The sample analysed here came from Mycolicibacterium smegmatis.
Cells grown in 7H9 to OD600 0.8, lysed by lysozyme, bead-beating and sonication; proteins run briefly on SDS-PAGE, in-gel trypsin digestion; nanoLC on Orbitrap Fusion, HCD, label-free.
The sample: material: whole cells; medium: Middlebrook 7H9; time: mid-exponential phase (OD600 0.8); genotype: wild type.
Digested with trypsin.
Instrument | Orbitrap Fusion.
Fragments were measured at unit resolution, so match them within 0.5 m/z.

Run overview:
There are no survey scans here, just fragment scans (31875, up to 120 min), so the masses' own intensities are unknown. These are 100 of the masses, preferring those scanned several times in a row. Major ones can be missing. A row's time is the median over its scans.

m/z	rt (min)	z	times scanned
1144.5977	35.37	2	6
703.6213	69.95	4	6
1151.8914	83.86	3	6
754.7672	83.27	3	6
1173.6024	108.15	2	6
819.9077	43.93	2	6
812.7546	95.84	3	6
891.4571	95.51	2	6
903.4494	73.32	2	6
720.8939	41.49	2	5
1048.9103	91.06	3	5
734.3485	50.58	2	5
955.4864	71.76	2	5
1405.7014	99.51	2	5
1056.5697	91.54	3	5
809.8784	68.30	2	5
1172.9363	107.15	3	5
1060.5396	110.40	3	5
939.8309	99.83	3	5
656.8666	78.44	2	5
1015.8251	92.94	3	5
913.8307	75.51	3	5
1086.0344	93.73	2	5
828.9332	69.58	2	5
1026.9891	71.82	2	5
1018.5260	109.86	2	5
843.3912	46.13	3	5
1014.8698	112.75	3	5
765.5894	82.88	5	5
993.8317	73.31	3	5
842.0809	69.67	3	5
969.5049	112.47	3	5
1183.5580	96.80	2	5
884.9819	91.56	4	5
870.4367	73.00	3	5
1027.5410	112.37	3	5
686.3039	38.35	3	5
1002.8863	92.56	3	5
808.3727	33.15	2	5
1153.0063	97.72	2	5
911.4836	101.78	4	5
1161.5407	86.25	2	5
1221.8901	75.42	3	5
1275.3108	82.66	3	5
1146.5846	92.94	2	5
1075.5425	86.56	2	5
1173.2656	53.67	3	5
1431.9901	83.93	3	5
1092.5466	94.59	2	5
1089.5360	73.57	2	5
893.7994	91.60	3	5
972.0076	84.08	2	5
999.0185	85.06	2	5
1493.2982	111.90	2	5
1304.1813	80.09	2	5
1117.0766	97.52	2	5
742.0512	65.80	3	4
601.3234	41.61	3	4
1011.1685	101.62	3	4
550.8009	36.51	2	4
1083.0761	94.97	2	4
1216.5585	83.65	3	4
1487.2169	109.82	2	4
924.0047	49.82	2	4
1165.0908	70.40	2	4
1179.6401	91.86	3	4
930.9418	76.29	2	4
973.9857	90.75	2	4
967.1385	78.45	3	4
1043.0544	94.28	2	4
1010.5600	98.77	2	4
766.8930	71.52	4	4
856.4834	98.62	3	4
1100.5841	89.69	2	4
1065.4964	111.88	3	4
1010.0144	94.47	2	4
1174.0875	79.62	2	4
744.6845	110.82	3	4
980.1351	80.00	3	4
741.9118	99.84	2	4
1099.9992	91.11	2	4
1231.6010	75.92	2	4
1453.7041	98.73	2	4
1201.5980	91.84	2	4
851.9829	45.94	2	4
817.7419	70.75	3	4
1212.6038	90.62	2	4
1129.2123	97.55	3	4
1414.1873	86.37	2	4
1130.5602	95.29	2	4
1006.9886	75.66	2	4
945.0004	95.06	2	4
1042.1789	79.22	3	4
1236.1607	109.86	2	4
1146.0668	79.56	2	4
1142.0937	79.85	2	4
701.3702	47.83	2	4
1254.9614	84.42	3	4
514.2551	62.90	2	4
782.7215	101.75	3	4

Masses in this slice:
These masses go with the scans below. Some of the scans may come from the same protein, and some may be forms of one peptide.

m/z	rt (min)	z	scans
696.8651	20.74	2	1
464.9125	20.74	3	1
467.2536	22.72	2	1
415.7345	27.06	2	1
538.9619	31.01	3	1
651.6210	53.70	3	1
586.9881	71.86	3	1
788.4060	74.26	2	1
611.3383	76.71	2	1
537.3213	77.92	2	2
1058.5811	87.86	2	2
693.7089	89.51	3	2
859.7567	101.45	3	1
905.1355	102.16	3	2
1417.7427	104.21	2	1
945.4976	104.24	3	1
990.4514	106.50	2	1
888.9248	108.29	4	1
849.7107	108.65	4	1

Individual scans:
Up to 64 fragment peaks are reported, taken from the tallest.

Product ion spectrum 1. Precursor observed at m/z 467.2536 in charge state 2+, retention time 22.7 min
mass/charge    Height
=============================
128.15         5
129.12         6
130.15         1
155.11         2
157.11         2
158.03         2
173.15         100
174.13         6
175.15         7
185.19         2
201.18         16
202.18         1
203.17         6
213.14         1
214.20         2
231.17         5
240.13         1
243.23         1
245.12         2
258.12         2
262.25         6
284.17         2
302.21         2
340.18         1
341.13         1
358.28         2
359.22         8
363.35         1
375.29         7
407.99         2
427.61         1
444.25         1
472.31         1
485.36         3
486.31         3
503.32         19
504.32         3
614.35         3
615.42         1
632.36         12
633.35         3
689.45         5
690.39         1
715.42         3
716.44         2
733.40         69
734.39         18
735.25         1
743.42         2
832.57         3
Marked peaks:
a2+	173.15
y6+	733.40
y4+	503.32
y6+ isotope	734.39
b2+	201.18
y5+	632.36
y1+	175.15
y3+	375.29
y2+	262.25
y4-NH3+	486.31
y5+ isotope	633.35
y4+ isotope	504.32
y4-H2O+	485.36
y5-H2O+	614.35
y7+	832.57
y6-H2O+	715.42
y2-NH3+	245.12
Peptide call: TVTEQISR
Posterior probability: 99%
Other candidates: -

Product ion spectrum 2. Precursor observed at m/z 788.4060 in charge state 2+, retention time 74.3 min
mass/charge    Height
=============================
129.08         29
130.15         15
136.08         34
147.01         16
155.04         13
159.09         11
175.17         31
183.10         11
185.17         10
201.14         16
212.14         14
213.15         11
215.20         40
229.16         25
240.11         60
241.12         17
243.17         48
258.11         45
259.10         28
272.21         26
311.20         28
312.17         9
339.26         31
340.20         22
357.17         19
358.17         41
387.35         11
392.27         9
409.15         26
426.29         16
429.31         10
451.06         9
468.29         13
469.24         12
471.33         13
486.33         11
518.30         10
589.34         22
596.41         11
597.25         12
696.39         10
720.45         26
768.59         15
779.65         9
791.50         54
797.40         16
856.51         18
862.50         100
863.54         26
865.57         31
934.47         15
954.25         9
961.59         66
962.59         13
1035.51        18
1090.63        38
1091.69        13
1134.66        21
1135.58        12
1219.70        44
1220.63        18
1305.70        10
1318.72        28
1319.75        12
Marked peaks:
y8+	862.50
y9+	961.59
b2-H2O+	240.11
y7+	791.50
b2+	258.11
y11+	1219.70
y10+	1090.63
y1+	175.17
b3-H2O+	339.26
y12+	1318.72
y8+ isotope	863.54
y6+	720.45
y5+	589.34
b3+	357.17
y11+ isotope	1220.63
b8+	856.51
b4-H2O+	468.29
y4-NH3+	471.33
y9+ isotope	962.59
y10+ isotope	1091.69
b5-H2O+	597.25
y12+ isotope	1319.75
b4+	486.33
y3+	387.35
b6-H2O+	696.39
parent-H2O++	779.65
Peptide call: EQVEEVAAMTTLVR
Posterior probability: 99%
Other candidates: -

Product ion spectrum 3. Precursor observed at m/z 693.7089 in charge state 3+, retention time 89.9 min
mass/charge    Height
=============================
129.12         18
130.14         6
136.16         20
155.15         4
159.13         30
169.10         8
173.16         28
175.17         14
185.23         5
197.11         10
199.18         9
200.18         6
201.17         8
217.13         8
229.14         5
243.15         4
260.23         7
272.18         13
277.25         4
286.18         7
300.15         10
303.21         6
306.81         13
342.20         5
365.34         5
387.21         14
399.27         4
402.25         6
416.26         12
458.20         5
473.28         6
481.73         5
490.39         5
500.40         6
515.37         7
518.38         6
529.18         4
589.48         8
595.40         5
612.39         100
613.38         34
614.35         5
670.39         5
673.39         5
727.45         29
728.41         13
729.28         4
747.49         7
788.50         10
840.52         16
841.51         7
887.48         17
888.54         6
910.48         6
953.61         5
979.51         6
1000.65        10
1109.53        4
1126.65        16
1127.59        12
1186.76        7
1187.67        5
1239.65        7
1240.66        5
Marked peaks:
y5+	612.39
y5+ isotope	613.38
y6+	727.45
imm Y	136.16
y7+	840.52
b10+	1126.65
y1+	175.17
b3-H2O+	387.21
y6+ isotope	728.41
y5++	306.81
b10+ isotope	1127.59
y3+	416.26
b5+	589.48
y4+	515.37
y7+ isotope	841.51
y2-NH3+	286.18
b7+	747.49
b11+	1239.65
b4+	518.38
b8+	910.48
b9-H2O+	979.51
b4-H2O+	500.40
y2+	303.21
y5-NH3+	595.40
b6-NH3+	673.39
b11+ isotope	1240.66
y8+	953.61
y3-NH3+	399.27
b10-NH3+	1109.53
Peptide call: KFELATGYSELIDPVIQR
Posterior probability: 99%
Other candidates: -

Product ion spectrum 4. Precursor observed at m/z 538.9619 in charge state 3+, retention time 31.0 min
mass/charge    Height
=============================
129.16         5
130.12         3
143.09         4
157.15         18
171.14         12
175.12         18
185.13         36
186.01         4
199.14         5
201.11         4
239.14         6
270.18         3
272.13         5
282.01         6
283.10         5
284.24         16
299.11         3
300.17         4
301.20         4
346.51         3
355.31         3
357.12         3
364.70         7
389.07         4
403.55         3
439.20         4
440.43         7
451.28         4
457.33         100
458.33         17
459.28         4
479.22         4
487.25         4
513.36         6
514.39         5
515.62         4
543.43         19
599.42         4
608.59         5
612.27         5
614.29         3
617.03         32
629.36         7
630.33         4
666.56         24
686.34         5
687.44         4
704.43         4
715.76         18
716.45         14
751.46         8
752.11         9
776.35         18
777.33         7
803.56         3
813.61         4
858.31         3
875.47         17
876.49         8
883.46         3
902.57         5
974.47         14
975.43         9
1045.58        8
Marked peaks:
y4+	457.33
b2+	185.13
y12++	617.03
y13++	666.56
y11++	543.43
y14++	715.76
a2+ or y1-H2O+	157.15
y1+	175.12
y4+ isotope	458.33
b3+	284.24
y15++	751.46
y6++	364.70
y9++	479.22
a4+	355.31
y8-NH3+	883.46
Peptide call: IAVVFGAGGDRDPGKR
Posterior probability: 99%
Other candidates: -

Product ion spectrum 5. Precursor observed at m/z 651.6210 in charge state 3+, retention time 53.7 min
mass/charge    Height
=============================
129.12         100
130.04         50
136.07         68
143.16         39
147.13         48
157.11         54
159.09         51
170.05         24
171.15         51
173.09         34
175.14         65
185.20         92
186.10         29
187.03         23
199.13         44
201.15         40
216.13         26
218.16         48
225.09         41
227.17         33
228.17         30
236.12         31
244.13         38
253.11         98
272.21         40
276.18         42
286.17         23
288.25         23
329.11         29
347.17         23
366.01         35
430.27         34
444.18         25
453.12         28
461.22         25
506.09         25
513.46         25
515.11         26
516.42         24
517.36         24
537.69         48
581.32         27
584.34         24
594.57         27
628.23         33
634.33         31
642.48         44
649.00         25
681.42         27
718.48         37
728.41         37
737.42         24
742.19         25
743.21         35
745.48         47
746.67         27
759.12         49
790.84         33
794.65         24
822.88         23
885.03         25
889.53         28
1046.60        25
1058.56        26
Marked peaks:
y1-H2O+	129.12
b2+	253.11
imm Y	136.07
y2+	218.16
y1+	147.13
a2+	225.09
b3+	366.01
b5+	628.23
y3-H2O+ or y5++	329.11
b11++	649.00
y13++	794.65
y3+	347.17
Peptide call: DHLDFHPTM[+15.9949]ADYFEAK
Posterior probability: 99%
Other candidates: -

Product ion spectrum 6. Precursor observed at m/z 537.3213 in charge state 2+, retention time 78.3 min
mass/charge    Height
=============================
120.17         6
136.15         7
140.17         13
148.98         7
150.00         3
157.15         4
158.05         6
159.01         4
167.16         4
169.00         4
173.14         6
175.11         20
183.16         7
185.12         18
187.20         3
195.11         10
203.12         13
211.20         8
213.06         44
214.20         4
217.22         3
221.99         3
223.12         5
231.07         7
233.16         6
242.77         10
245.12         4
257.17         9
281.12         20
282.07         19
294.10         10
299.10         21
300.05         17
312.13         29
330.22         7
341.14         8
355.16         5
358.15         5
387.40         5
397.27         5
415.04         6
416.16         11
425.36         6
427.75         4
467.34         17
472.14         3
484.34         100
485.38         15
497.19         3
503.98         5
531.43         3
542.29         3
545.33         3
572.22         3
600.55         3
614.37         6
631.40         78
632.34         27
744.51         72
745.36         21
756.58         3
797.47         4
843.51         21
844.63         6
Marked peaks:
y4+	484.34
y5+	631.40
y6+	744.51
b2-H2O+	213.06
b3-H2O+	312.13
y5+ isotope	632.34
y6+ isotope	745.36
y7+	843.51
y1+	175.11
y4-NH3+	467.34
y4+ isotope	485.38
a2+	203.12
y4++	242.77
y2-NH3+	257.17
b2+	231.07
b3+	330.22
y5-NH3+	614.37
y7+ isotope	844.63
y1-NH3+	158.05
imm F	120.17
y3+	387.40
y1-H2O+	157.15
b5-H2O+	572.22
Peptide call: ETVLFPIVR
Posterior probability: 99%
Other candidates: -

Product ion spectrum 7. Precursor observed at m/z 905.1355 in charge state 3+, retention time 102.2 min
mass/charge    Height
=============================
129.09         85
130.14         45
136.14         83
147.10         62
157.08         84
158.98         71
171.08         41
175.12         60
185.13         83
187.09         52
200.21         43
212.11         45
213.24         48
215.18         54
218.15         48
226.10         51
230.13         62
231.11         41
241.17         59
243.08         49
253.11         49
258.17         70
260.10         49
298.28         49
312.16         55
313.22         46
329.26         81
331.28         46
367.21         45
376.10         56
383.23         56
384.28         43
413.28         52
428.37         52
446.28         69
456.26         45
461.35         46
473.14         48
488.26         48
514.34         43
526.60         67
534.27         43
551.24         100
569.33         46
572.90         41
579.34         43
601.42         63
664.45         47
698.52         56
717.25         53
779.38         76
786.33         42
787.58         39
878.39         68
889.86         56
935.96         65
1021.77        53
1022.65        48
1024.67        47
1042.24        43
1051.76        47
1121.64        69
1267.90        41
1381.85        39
Marked peaks:
b3+	446.28
y10+	1121.64
y18++	935.96
y1+	175.12
y20++	1021.77
y9+	1024.67
Peptide call: WMQLLATHPATVTAAPNFAFDLAAR
Posterior probability: 60%
Other candidates: none of these (40%)

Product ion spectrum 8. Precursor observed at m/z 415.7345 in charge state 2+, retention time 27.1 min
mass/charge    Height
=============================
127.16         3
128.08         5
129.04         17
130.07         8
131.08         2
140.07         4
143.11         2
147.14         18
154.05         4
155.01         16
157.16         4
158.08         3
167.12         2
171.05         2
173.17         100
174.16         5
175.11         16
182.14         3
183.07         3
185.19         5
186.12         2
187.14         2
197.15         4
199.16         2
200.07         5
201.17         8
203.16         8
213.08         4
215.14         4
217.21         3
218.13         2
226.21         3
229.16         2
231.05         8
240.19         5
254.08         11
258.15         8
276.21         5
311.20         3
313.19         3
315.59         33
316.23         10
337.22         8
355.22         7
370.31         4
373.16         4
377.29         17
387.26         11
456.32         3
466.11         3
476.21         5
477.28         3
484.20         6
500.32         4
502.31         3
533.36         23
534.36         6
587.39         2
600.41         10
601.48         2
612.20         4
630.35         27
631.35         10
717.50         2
Marked peaks:
a2+	173.17
y6++	315.59
y6+	630.35
y5+	533.36
y1+	147.14
y3+	377.29
y1-H2O+	129.04
y6+ isotope	631.35
b2+	201.17
b4-H2O+	337.22
b4+	355.22
y5+ isotope	534.36
y4+	476.21
y2+	276.21
Peptide call: SIPGVTEK
Posterior probability: 99%
Other candidates: -

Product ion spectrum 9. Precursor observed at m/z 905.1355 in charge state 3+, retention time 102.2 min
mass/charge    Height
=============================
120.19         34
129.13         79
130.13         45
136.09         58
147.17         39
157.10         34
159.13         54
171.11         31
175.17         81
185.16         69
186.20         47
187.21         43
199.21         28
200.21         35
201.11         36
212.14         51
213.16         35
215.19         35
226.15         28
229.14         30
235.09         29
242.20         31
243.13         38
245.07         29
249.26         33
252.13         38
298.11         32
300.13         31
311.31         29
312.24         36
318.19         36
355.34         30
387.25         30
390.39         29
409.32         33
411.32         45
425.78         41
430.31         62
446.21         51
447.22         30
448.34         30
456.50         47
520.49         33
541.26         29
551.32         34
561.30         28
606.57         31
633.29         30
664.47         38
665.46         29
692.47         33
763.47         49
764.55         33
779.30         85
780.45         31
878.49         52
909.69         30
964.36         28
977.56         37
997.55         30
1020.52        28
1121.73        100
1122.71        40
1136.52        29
Marked peaks:
y10+	1121.73
y1+	175.17
y4+	430.31
imm W	159.13
b3+	446.21
y7+	763.47
y10+ isotope	1122.71
b2+	318.19
imm F	120.19
y6+	692.47
b4-H2O+	541.26
y10++	561.30
Peptide call: WMQLLATHPATVTAAPNFAFDLAAR
Posterior probability: 90%
Other candidates: -

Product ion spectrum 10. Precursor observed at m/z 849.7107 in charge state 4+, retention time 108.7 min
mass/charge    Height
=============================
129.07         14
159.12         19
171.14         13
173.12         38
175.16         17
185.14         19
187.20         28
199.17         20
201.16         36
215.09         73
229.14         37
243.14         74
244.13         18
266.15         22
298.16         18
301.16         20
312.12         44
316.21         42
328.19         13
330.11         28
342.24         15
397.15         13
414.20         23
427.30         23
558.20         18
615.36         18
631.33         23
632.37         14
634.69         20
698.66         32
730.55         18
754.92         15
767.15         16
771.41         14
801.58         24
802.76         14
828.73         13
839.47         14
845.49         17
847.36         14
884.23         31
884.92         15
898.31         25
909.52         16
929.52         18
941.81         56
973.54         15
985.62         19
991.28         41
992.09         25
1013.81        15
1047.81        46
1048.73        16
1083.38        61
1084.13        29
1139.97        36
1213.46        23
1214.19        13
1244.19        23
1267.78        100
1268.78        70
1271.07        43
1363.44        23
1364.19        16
Marked peaks:
y12+	1267.78
b2+	243.14
a2+	215.09
y12+ isotope	1268.78
y20++	1083.38
y17++	941.81
y19++	1047.81
b3-H2O+	312.12
y23++	1271.07
y5++	316.21
y18++	991.28
y21++	1139.97
y13++ or y19+++	698.66
y16++	884.23
b3+	330.11
y7+	801.58
y5+	631.33
y22++	1213.46
y25++	1363.44
b5+	558.20
y6+	730.55
y8+	929.52
y1+	175.16
parent-H2O++++	845.49
y14++	767.15
b8-NH3+	839.47
Peptide call: LESIDLGQDFLALVDYAHKPGALQAVLETLR
Posterior probability: 99%
Other candidates: -

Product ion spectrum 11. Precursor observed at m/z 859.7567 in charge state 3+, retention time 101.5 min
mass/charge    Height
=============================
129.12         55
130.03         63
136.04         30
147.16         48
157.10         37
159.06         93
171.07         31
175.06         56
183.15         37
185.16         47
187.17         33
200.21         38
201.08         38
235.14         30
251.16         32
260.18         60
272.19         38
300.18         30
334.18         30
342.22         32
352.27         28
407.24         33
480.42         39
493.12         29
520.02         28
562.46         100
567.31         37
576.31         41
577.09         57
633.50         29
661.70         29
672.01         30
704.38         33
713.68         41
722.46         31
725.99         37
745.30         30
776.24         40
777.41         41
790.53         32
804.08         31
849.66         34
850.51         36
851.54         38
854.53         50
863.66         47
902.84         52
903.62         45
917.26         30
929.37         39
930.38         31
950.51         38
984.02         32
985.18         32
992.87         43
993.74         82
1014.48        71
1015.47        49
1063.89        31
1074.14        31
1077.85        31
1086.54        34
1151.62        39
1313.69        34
Marked peaks:
imm W	159.06
b10+	1014.48
y2+	260.18
y1-H2O+	129.12
b10+ isotope	1015.47
y1+	147.16
b16++	863.66
b2+	185.16
b18++	992.87
b11++ or b16+++	576.31
b11+	1151.62
b17++	929.37
b3+	272.19
a2+	157.10
b14++	725.99
y10+	1313.69
y3+	407.24
b6++	300.18
b13++	661.70
y5-H2O++	352.27
Peptide call: LASVARDEGDHLGEQFMQWFLK
Posterior probability: 99%
Other candidates: -

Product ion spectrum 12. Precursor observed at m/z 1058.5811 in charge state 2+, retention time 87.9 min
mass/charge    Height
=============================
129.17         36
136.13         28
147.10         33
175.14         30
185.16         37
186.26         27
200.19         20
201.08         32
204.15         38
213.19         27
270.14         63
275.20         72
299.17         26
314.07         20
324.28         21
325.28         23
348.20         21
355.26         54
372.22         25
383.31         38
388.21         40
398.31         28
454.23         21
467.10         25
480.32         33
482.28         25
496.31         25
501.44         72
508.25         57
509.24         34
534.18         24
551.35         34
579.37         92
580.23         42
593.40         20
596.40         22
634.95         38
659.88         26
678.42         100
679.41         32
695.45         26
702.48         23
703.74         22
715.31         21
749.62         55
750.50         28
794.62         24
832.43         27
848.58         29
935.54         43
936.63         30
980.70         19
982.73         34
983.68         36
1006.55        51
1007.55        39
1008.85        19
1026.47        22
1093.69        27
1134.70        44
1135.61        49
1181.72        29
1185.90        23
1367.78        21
Marked peaks:
b7+	678.42
b6+	579.37
y3+	275.20
y5+	501.44
b5+	508.25
b10+	1006.55
b11+	1134.70
b9+	935.54
b6+ isotope	580.23
y4+	388.21
b10+ isotope	1007.55
y2+	204.15
y1-H2O+	129.17
a6+	551.35
y10+	982.73
a5+	480.32
y1+	147.10
b7+ isotope	679.41
b9+ isotope	936.63
y12+	1181.72
y11-NH3+	1093.69
y7-H2O+	695.45
b14++	702.48
y13+	1367.78
Peptide call: AAIDHAVAWAQPGDIVLIAGK
Posterior probability: 99%
Other candidates: -

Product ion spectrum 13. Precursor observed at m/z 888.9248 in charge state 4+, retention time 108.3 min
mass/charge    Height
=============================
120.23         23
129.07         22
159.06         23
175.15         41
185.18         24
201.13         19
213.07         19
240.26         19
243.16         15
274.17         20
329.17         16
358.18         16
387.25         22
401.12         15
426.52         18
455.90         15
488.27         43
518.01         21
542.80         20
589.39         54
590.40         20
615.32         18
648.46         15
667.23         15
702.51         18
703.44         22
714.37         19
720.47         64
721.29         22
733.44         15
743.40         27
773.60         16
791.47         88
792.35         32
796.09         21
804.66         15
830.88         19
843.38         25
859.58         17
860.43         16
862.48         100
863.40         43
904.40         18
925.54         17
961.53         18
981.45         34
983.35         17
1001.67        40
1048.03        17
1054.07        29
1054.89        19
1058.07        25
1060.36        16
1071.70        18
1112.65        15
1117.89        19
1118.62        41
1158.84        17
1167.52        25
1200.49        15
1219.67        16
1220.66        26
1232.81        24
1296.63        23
Compared with scan 2, this peptide measures about 1976.87 Da heavier. The peaks in common include that scan's y1+, y3+, y5+, y6+, y7+, y8+, y9+ and y11+.
Marked peaks:
y8+	862.48
y7+	791.47
y6+	720.47
y5+	589.39
y8+ isotope	863.40
y4+	488.27
y1+	175.15
b9+	981.45
y7+ isotope	792.35
b17++	1054.07
b19++	1167.52
b21++	1296.63
imm W	159.06
imm F	120.23
y6-NH3+	703.44
y3+	387.25
y6+ isotope	721.29
y2+	274.17
y5+ isotope	590.40
b18++	1117.89
y9+	961.53
b12++ or y6-H2O+	702.51
b15++	925.54
y11+	1219.67
b6+	667.23
Peptide call: DEGDHLGEQFM[+15.9949]QWFLKEQVEEVAAMTTLVR
Posterior probability: 99%
Other candidates: -

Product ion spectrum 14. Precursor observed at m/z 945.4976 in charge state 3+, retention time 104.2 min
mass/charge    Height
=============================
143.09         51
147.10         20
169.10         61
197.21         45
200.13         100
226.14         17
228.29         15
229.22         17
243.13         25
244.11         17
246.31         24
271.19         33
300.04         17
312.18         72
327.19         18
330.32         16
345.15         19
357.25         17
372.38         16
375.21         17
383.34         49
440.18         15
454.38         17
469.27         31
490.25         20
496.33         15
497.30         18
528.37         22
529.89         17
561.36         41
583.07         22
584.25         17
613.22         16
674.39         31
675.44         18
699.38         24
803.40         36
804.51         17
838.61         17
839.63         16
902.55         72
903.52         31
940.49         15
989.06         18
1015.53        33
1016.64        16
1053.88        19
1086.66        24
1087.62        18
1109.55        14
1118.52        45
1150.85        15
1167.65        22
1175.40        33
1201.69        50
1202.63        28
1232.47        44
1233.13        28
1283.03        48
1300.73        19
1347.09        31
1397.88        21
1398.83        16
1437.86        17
Marked peaks:
b3+	200.13
y8+	902.55
b2+	143.09
y11+	1201.69
y24++	1283.03
y21++	1118.52
y23++	1232.47
y5+	561.36
y7+	803.40
y9+	1015.53
b4+	271.19
b6-H2O+	469.27
y6+	674.39
y26++	1347.09
y8+ isotope	903.52
y11+ isotope	1202.63
a4+	243.13
y13++	699.38
y2+	246.31
y10+	1086.66
y13+	1397.88
y4+	490.25
y1+	147.10
y12+	1300.73
y20++	1053.88
y10+ isotope	1087.62
y6+ isotope	675.44
y19++	989.06
y3-H2O+	357.25
y2-NH3+	229.22
y3+	375.21
b15+	1437.86
y7+ isotope	804.51
y13+ isotope	1398.83
y2-H2O+	228.29
Peptide call: AAGATDIEERPVVGAPVDALVELADEVK
Posterior probability: 99%
Other candidates: -

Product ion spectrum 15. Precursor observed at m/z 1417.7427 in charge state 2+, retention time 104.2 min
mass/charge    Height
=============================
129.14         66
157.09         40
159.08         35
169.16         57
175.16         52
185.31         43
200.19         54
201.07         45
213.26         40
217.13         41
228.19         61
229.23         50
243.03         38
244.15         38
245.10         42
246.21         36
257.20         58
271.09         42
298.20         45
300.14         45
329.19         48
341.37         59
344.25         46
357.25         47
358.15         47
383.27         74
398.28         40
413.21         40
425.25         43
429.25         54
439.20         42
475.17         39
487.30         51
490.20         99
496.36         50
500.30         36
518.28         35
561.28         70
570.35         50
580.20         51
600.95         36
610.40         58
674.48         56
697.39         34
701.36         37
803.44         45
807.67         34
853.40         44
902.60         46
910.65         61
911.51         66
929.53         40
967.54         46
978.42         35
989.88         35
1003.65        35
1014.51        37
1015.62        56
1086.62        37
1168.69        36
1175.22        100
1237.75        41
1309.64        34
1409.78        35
Same neutral mass as scan 14, at another charge and at about the same time. The peaks in common include scan 14's b4+, y4+, y5+, y6+, y7+, y8+, y9+ and y10+.
Marked peaks:
y4+	490.20
y5+	561.28
y1-H2O+	129.14
y2-H2O+	228.19
y6+	674.48
y9+	1015.62
b3+	200.19
b6+	487.30
y8+	902.60
y7+	803.44
b4+	271.09
y10+	1086.62
b10+	1014.51
b13+	1309.64
Peptide call: AAGATDIEERPVVGAPVDALVELADEVK
Posterior probability: 90%
Other candidates: -

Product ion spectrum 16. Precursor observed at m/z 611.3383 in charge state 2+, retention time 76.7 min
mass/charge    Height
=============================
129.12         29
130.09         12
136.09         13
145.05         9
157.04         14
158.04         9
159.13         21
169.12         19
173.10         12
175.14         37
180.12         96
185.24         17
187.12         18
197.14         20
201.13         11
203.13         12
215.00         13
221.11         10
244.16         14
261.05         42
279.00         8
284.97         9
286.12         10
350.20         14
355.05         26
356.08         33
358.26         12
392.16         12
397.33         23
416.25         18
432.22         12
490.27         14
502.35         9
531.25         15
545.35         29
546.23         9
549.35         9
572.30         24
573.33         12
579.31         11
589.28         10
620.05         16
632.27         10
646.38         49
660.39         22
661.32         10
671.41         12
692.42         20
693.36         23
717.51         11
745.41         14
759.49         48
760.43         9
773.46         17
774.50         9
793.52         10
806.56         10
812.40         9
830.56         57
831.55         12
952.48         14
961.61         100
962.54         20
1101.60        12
Marked peaks:
y9+	961.61
y8+	830.56
y6+	646.38
y7+	759.49
b2+	261.05
y1+	175.14
y5+	545.35
y9+ isotope	962.54
y1-H2O+	157.04
y8+ isotope	831.55
y3-NH3+	358.26
b3+	392.16
y7+ isotope	760.43
y5+ isotope	546.23
Peptide call: LM[+15.9949]MALTGLSIR
Posterior probability: 99%
Other candidates: -

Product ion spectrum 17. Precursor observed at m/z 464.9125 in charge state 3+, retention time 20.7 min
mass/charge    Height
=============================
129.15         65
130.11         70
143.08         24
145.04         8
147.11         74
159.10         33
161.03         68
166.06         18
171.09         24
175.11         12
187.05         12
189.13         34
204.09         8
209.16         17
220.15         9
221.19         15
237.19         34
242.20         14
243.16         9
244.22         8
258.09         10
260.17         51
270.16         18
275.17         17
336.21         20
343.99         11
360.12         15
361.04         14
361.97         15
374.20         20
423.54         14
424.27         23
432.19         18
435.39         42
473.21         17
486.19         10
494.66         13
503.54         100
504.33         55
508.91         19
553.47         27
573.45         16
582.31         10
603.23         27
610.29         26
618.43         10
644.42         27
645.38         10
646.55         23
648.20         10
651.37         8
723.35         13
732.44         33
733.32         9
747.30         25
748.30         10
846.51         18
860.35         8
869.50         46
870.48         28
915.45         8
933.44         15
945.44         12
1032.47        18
Marked peaks:
y5+ or y9++	503.54
y1+	147.11
a2+	161.03
y1-H2O+	129.15
y2+ or a3+	260.17
y8+	869.50
y8++	435.39
b2+	189.13
y7+	732.44
y8+ isotope	870.48
y10++	553.47
b2-H2O+	171.09
y12++	646.55
b10-H2O++	508.91
b3-H2O+	270.16
y2-H2O+	242.20
y6+	618.43
y7+ isotope	733.32
Peptide call: TSVVHHNDSGVLK
Posterior probability: 99%
Other candidates: -

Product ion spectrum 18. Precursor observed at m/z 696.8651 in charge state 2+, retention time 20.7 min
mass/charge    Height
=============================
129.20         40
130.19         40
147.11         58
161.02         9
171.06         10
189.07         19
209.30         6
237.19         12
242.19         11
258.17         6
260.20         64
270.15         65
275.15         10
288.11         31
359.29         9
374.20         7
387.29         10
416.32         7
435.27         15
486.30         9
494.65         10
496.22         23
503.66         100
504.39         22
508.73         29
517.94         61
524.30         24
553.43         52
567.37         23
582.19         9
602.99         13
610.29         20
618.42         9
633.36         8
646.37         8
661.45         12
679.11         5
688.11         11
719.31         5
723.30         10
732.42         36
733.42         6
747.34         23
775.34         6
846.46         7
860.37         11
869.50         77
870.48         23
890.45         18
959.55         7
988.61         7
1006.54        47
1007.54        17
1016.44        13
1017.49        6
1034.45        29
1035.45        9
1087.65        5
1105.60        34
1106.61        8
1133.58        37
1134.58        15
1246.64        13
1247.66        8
Same neutral mass as scan 17, at another charge and at about the same time. The peaks in common include scan 17's b2+, y1+, y6+, y7+, y8+, y8++, y10++ and y12++.
Marked peaks:
y9++	503.66
y8+	869.50
b3-H2O+	270.15
y2+ or a3+	260.20
b10++	517.94
y1+	147.11
y10++	553.43
y9+	1006.54
y1-H2O+	129.20
b11+	1133.58
y7+	732.42
y10+	1105.60
b3+	288.11
b10+	1034.45
b5+	524.30
y8+ isotope	870.48
a5+	496.22
b11++	567.37
b2+	189.07
b8+	890.45
y9+ isotope	1007.54
y8++	435.27
b11+ isotope	1134.58
b10-H2O+	1016.44
y11++	602.99
b12+	1246.64
b6+	661.45
parent-H2O++	688.11
y2-H2O+	242.19
b4+	387.29
b2-H2O+	171.06
b10+ isotope	1035.45
y5-NH3+	486.30
a2+	161.02
y3+	359.29
y6+	618.42
y12++	646.37
y10+ isotope	1106.61
b12+ isotope	1247.66
a6+	633.36
y9-H2O+	988.61
y4+	416.32
b9-H2O+	959.55
b7+	775.34
y7+ isotope	733.42
y10-H2O+	1087.65
Peptide call: TSVVHHNDSGVLK
Posterior probability: 99%
Other candidates: -

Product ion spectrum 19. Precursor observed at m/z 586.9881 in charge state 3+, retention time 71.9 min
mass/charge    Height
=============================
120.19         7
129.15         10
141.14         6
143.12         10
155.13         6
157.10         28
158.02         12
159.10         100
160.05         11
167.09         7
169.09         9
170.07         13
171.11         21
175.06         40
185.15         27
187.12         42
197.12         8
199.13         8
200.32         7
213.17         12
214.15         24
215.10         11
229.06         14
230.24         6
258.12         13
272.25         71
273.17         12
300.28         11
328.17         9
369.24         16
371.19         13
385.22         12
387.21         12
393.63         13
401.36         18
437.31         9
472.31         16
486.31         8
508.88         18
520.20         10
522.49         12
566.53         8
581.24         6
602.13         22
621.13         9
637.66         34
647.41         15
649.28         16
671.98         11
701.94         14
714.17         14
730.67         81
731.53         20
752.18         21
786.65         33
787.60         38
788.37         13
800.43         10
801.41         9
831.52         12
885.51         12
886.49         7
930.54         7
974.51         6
Marked peaks:
a2+	159.10
y14++	730.67
a3+	272.25
b2+	187.12
y1+	175.06
y12++	637.66
y15++	786.65
y1-H2O+	157.10
y11++	602.13
y4+	472.31
y13++	701.94
b3+	300.28
b2-H2O+	169.09
b5+	486.31
y8-NH3+	930.54
parent-H2O+++	581.24
Peptide call: SVLGEAAAIVYGRPAER
Posterior probability: 99%
Other candidates: -

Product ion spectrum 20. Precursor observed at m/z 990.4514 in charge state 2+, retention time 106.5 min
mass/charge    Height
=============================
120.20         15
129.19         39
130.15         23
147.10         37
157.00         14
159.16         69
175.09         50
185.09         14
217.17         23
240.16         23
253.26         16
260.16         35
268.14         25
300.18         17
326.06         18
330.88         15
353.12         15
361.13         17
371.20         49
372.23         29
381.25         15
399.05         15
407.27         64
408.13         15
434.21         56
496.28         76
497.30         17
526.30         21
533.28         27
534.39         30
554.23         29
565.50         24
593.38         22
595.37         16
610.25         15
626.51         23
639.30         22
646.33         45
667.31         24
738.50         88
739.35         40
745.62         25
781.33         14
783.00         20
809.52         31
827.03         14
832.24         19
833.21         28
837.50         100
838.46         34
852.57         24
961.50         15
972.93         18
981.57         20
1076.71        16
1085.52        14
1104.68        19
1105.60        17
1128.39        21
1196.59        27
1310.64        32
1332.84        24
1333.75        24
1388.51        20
Against scan 11, this peptide measures about 597.36 Da lighter. The peaks in common include that scan's y1+, y2+ and y3+. Shifted by that mass: that scan's b11+ to 554.23 (b5+ here).
Marked peaks:
imm W	159.16
y3+	407.27
y1-H2O+	129.19
y1+	147.10
y2+	260.16
b5+	554.23
y6+	852.57
b6+	667.31
a2+	217.17
y4+	593.38
a6+	639.30
b10+	1128.39
b4-H2O+	399.05
y3+ isotope	408.13
imm F	120.20
Peptide call: DEGDHLGEQFMQWFLK
Posterior probability: 99%
Other candidates: -

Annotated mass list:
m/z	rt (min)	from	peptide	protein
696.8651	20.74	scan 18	TSVVHHNDSGVLK	trpG
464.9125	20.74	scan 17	TSVVHHNDSGVLK	trpG
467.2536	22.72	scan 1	TVTEQISR	bfrB
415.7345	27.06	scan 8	SIPGVTEK	lysS
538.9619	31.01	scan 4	IAVVFGAGGDRDPGKR	murE
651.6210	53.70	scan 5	DHLDFHPTM[+15.9949]ADYFEAK	murE
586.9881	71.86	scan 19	SVLGEAAAIVYGRPAER	murE
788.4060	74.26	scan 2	EQVEEVAAMTTLVR	bfrB
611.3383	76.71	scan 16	LM[+15.9949]MALTGLSIR	lysS
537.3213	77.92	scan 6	ETVLFPIVR	lysS
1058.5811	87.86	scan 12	AAIDHAVAWAQPGDIVLIAGK	murE
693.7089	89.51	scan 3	KFELATGYSELIDPVIQR	lysS
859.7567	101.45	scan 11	LASVARDEGDHLGEQFMQWFLK	bfrB
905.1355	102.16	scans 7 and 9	WMQLLATHPATVTAAPNFAFDLAAR	Fatty-acid-CoA ligase FadD23 (I7GE05)
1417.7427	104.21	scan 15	AAGATDIEERPVVGAPVDALVELADEVK	UspA domain protein (I7GAK0)
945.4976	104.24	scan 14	AAGATDIEERPVVGAPVDALVELADEVK	UspA domain protein (I7GAK0)
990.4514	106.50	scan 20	DEGDHLGEQFMQWFLK	bfrB
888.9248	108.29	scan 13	DEGDHLGEQFM[+15.9949]QWFLKEQVEEVAAMTTLVR	bfrB
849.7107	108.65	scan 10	LESIDLGQDFLALVDYAHKPGALQAVLETLR	murE

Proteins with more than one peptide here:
- Scans 1, 2, 11, 13 and 20: 5 peptides of Ferritin BfrB (bfrB, A0R647). These scans cover residues 101-144 of its 181 residues.
- Scans 3, 6, 8 and 16: 4 peptides of Lysine--tRNA ligase (lysS, A0R577). These scans cover residues 408-415, 422-439 and 484-503 of its 507 residues.
- Scans 4, 5, 10, 12 and 19: 5 peptides of UDP-N-acetylmuramoyl-L-alanyl-D-glutamate--2,6-diaminopimelate ligase (murE, A0R021). These scans cover residues 109-125, 227-242, 358-388, 395-410 and 464-484 of its 520 residues.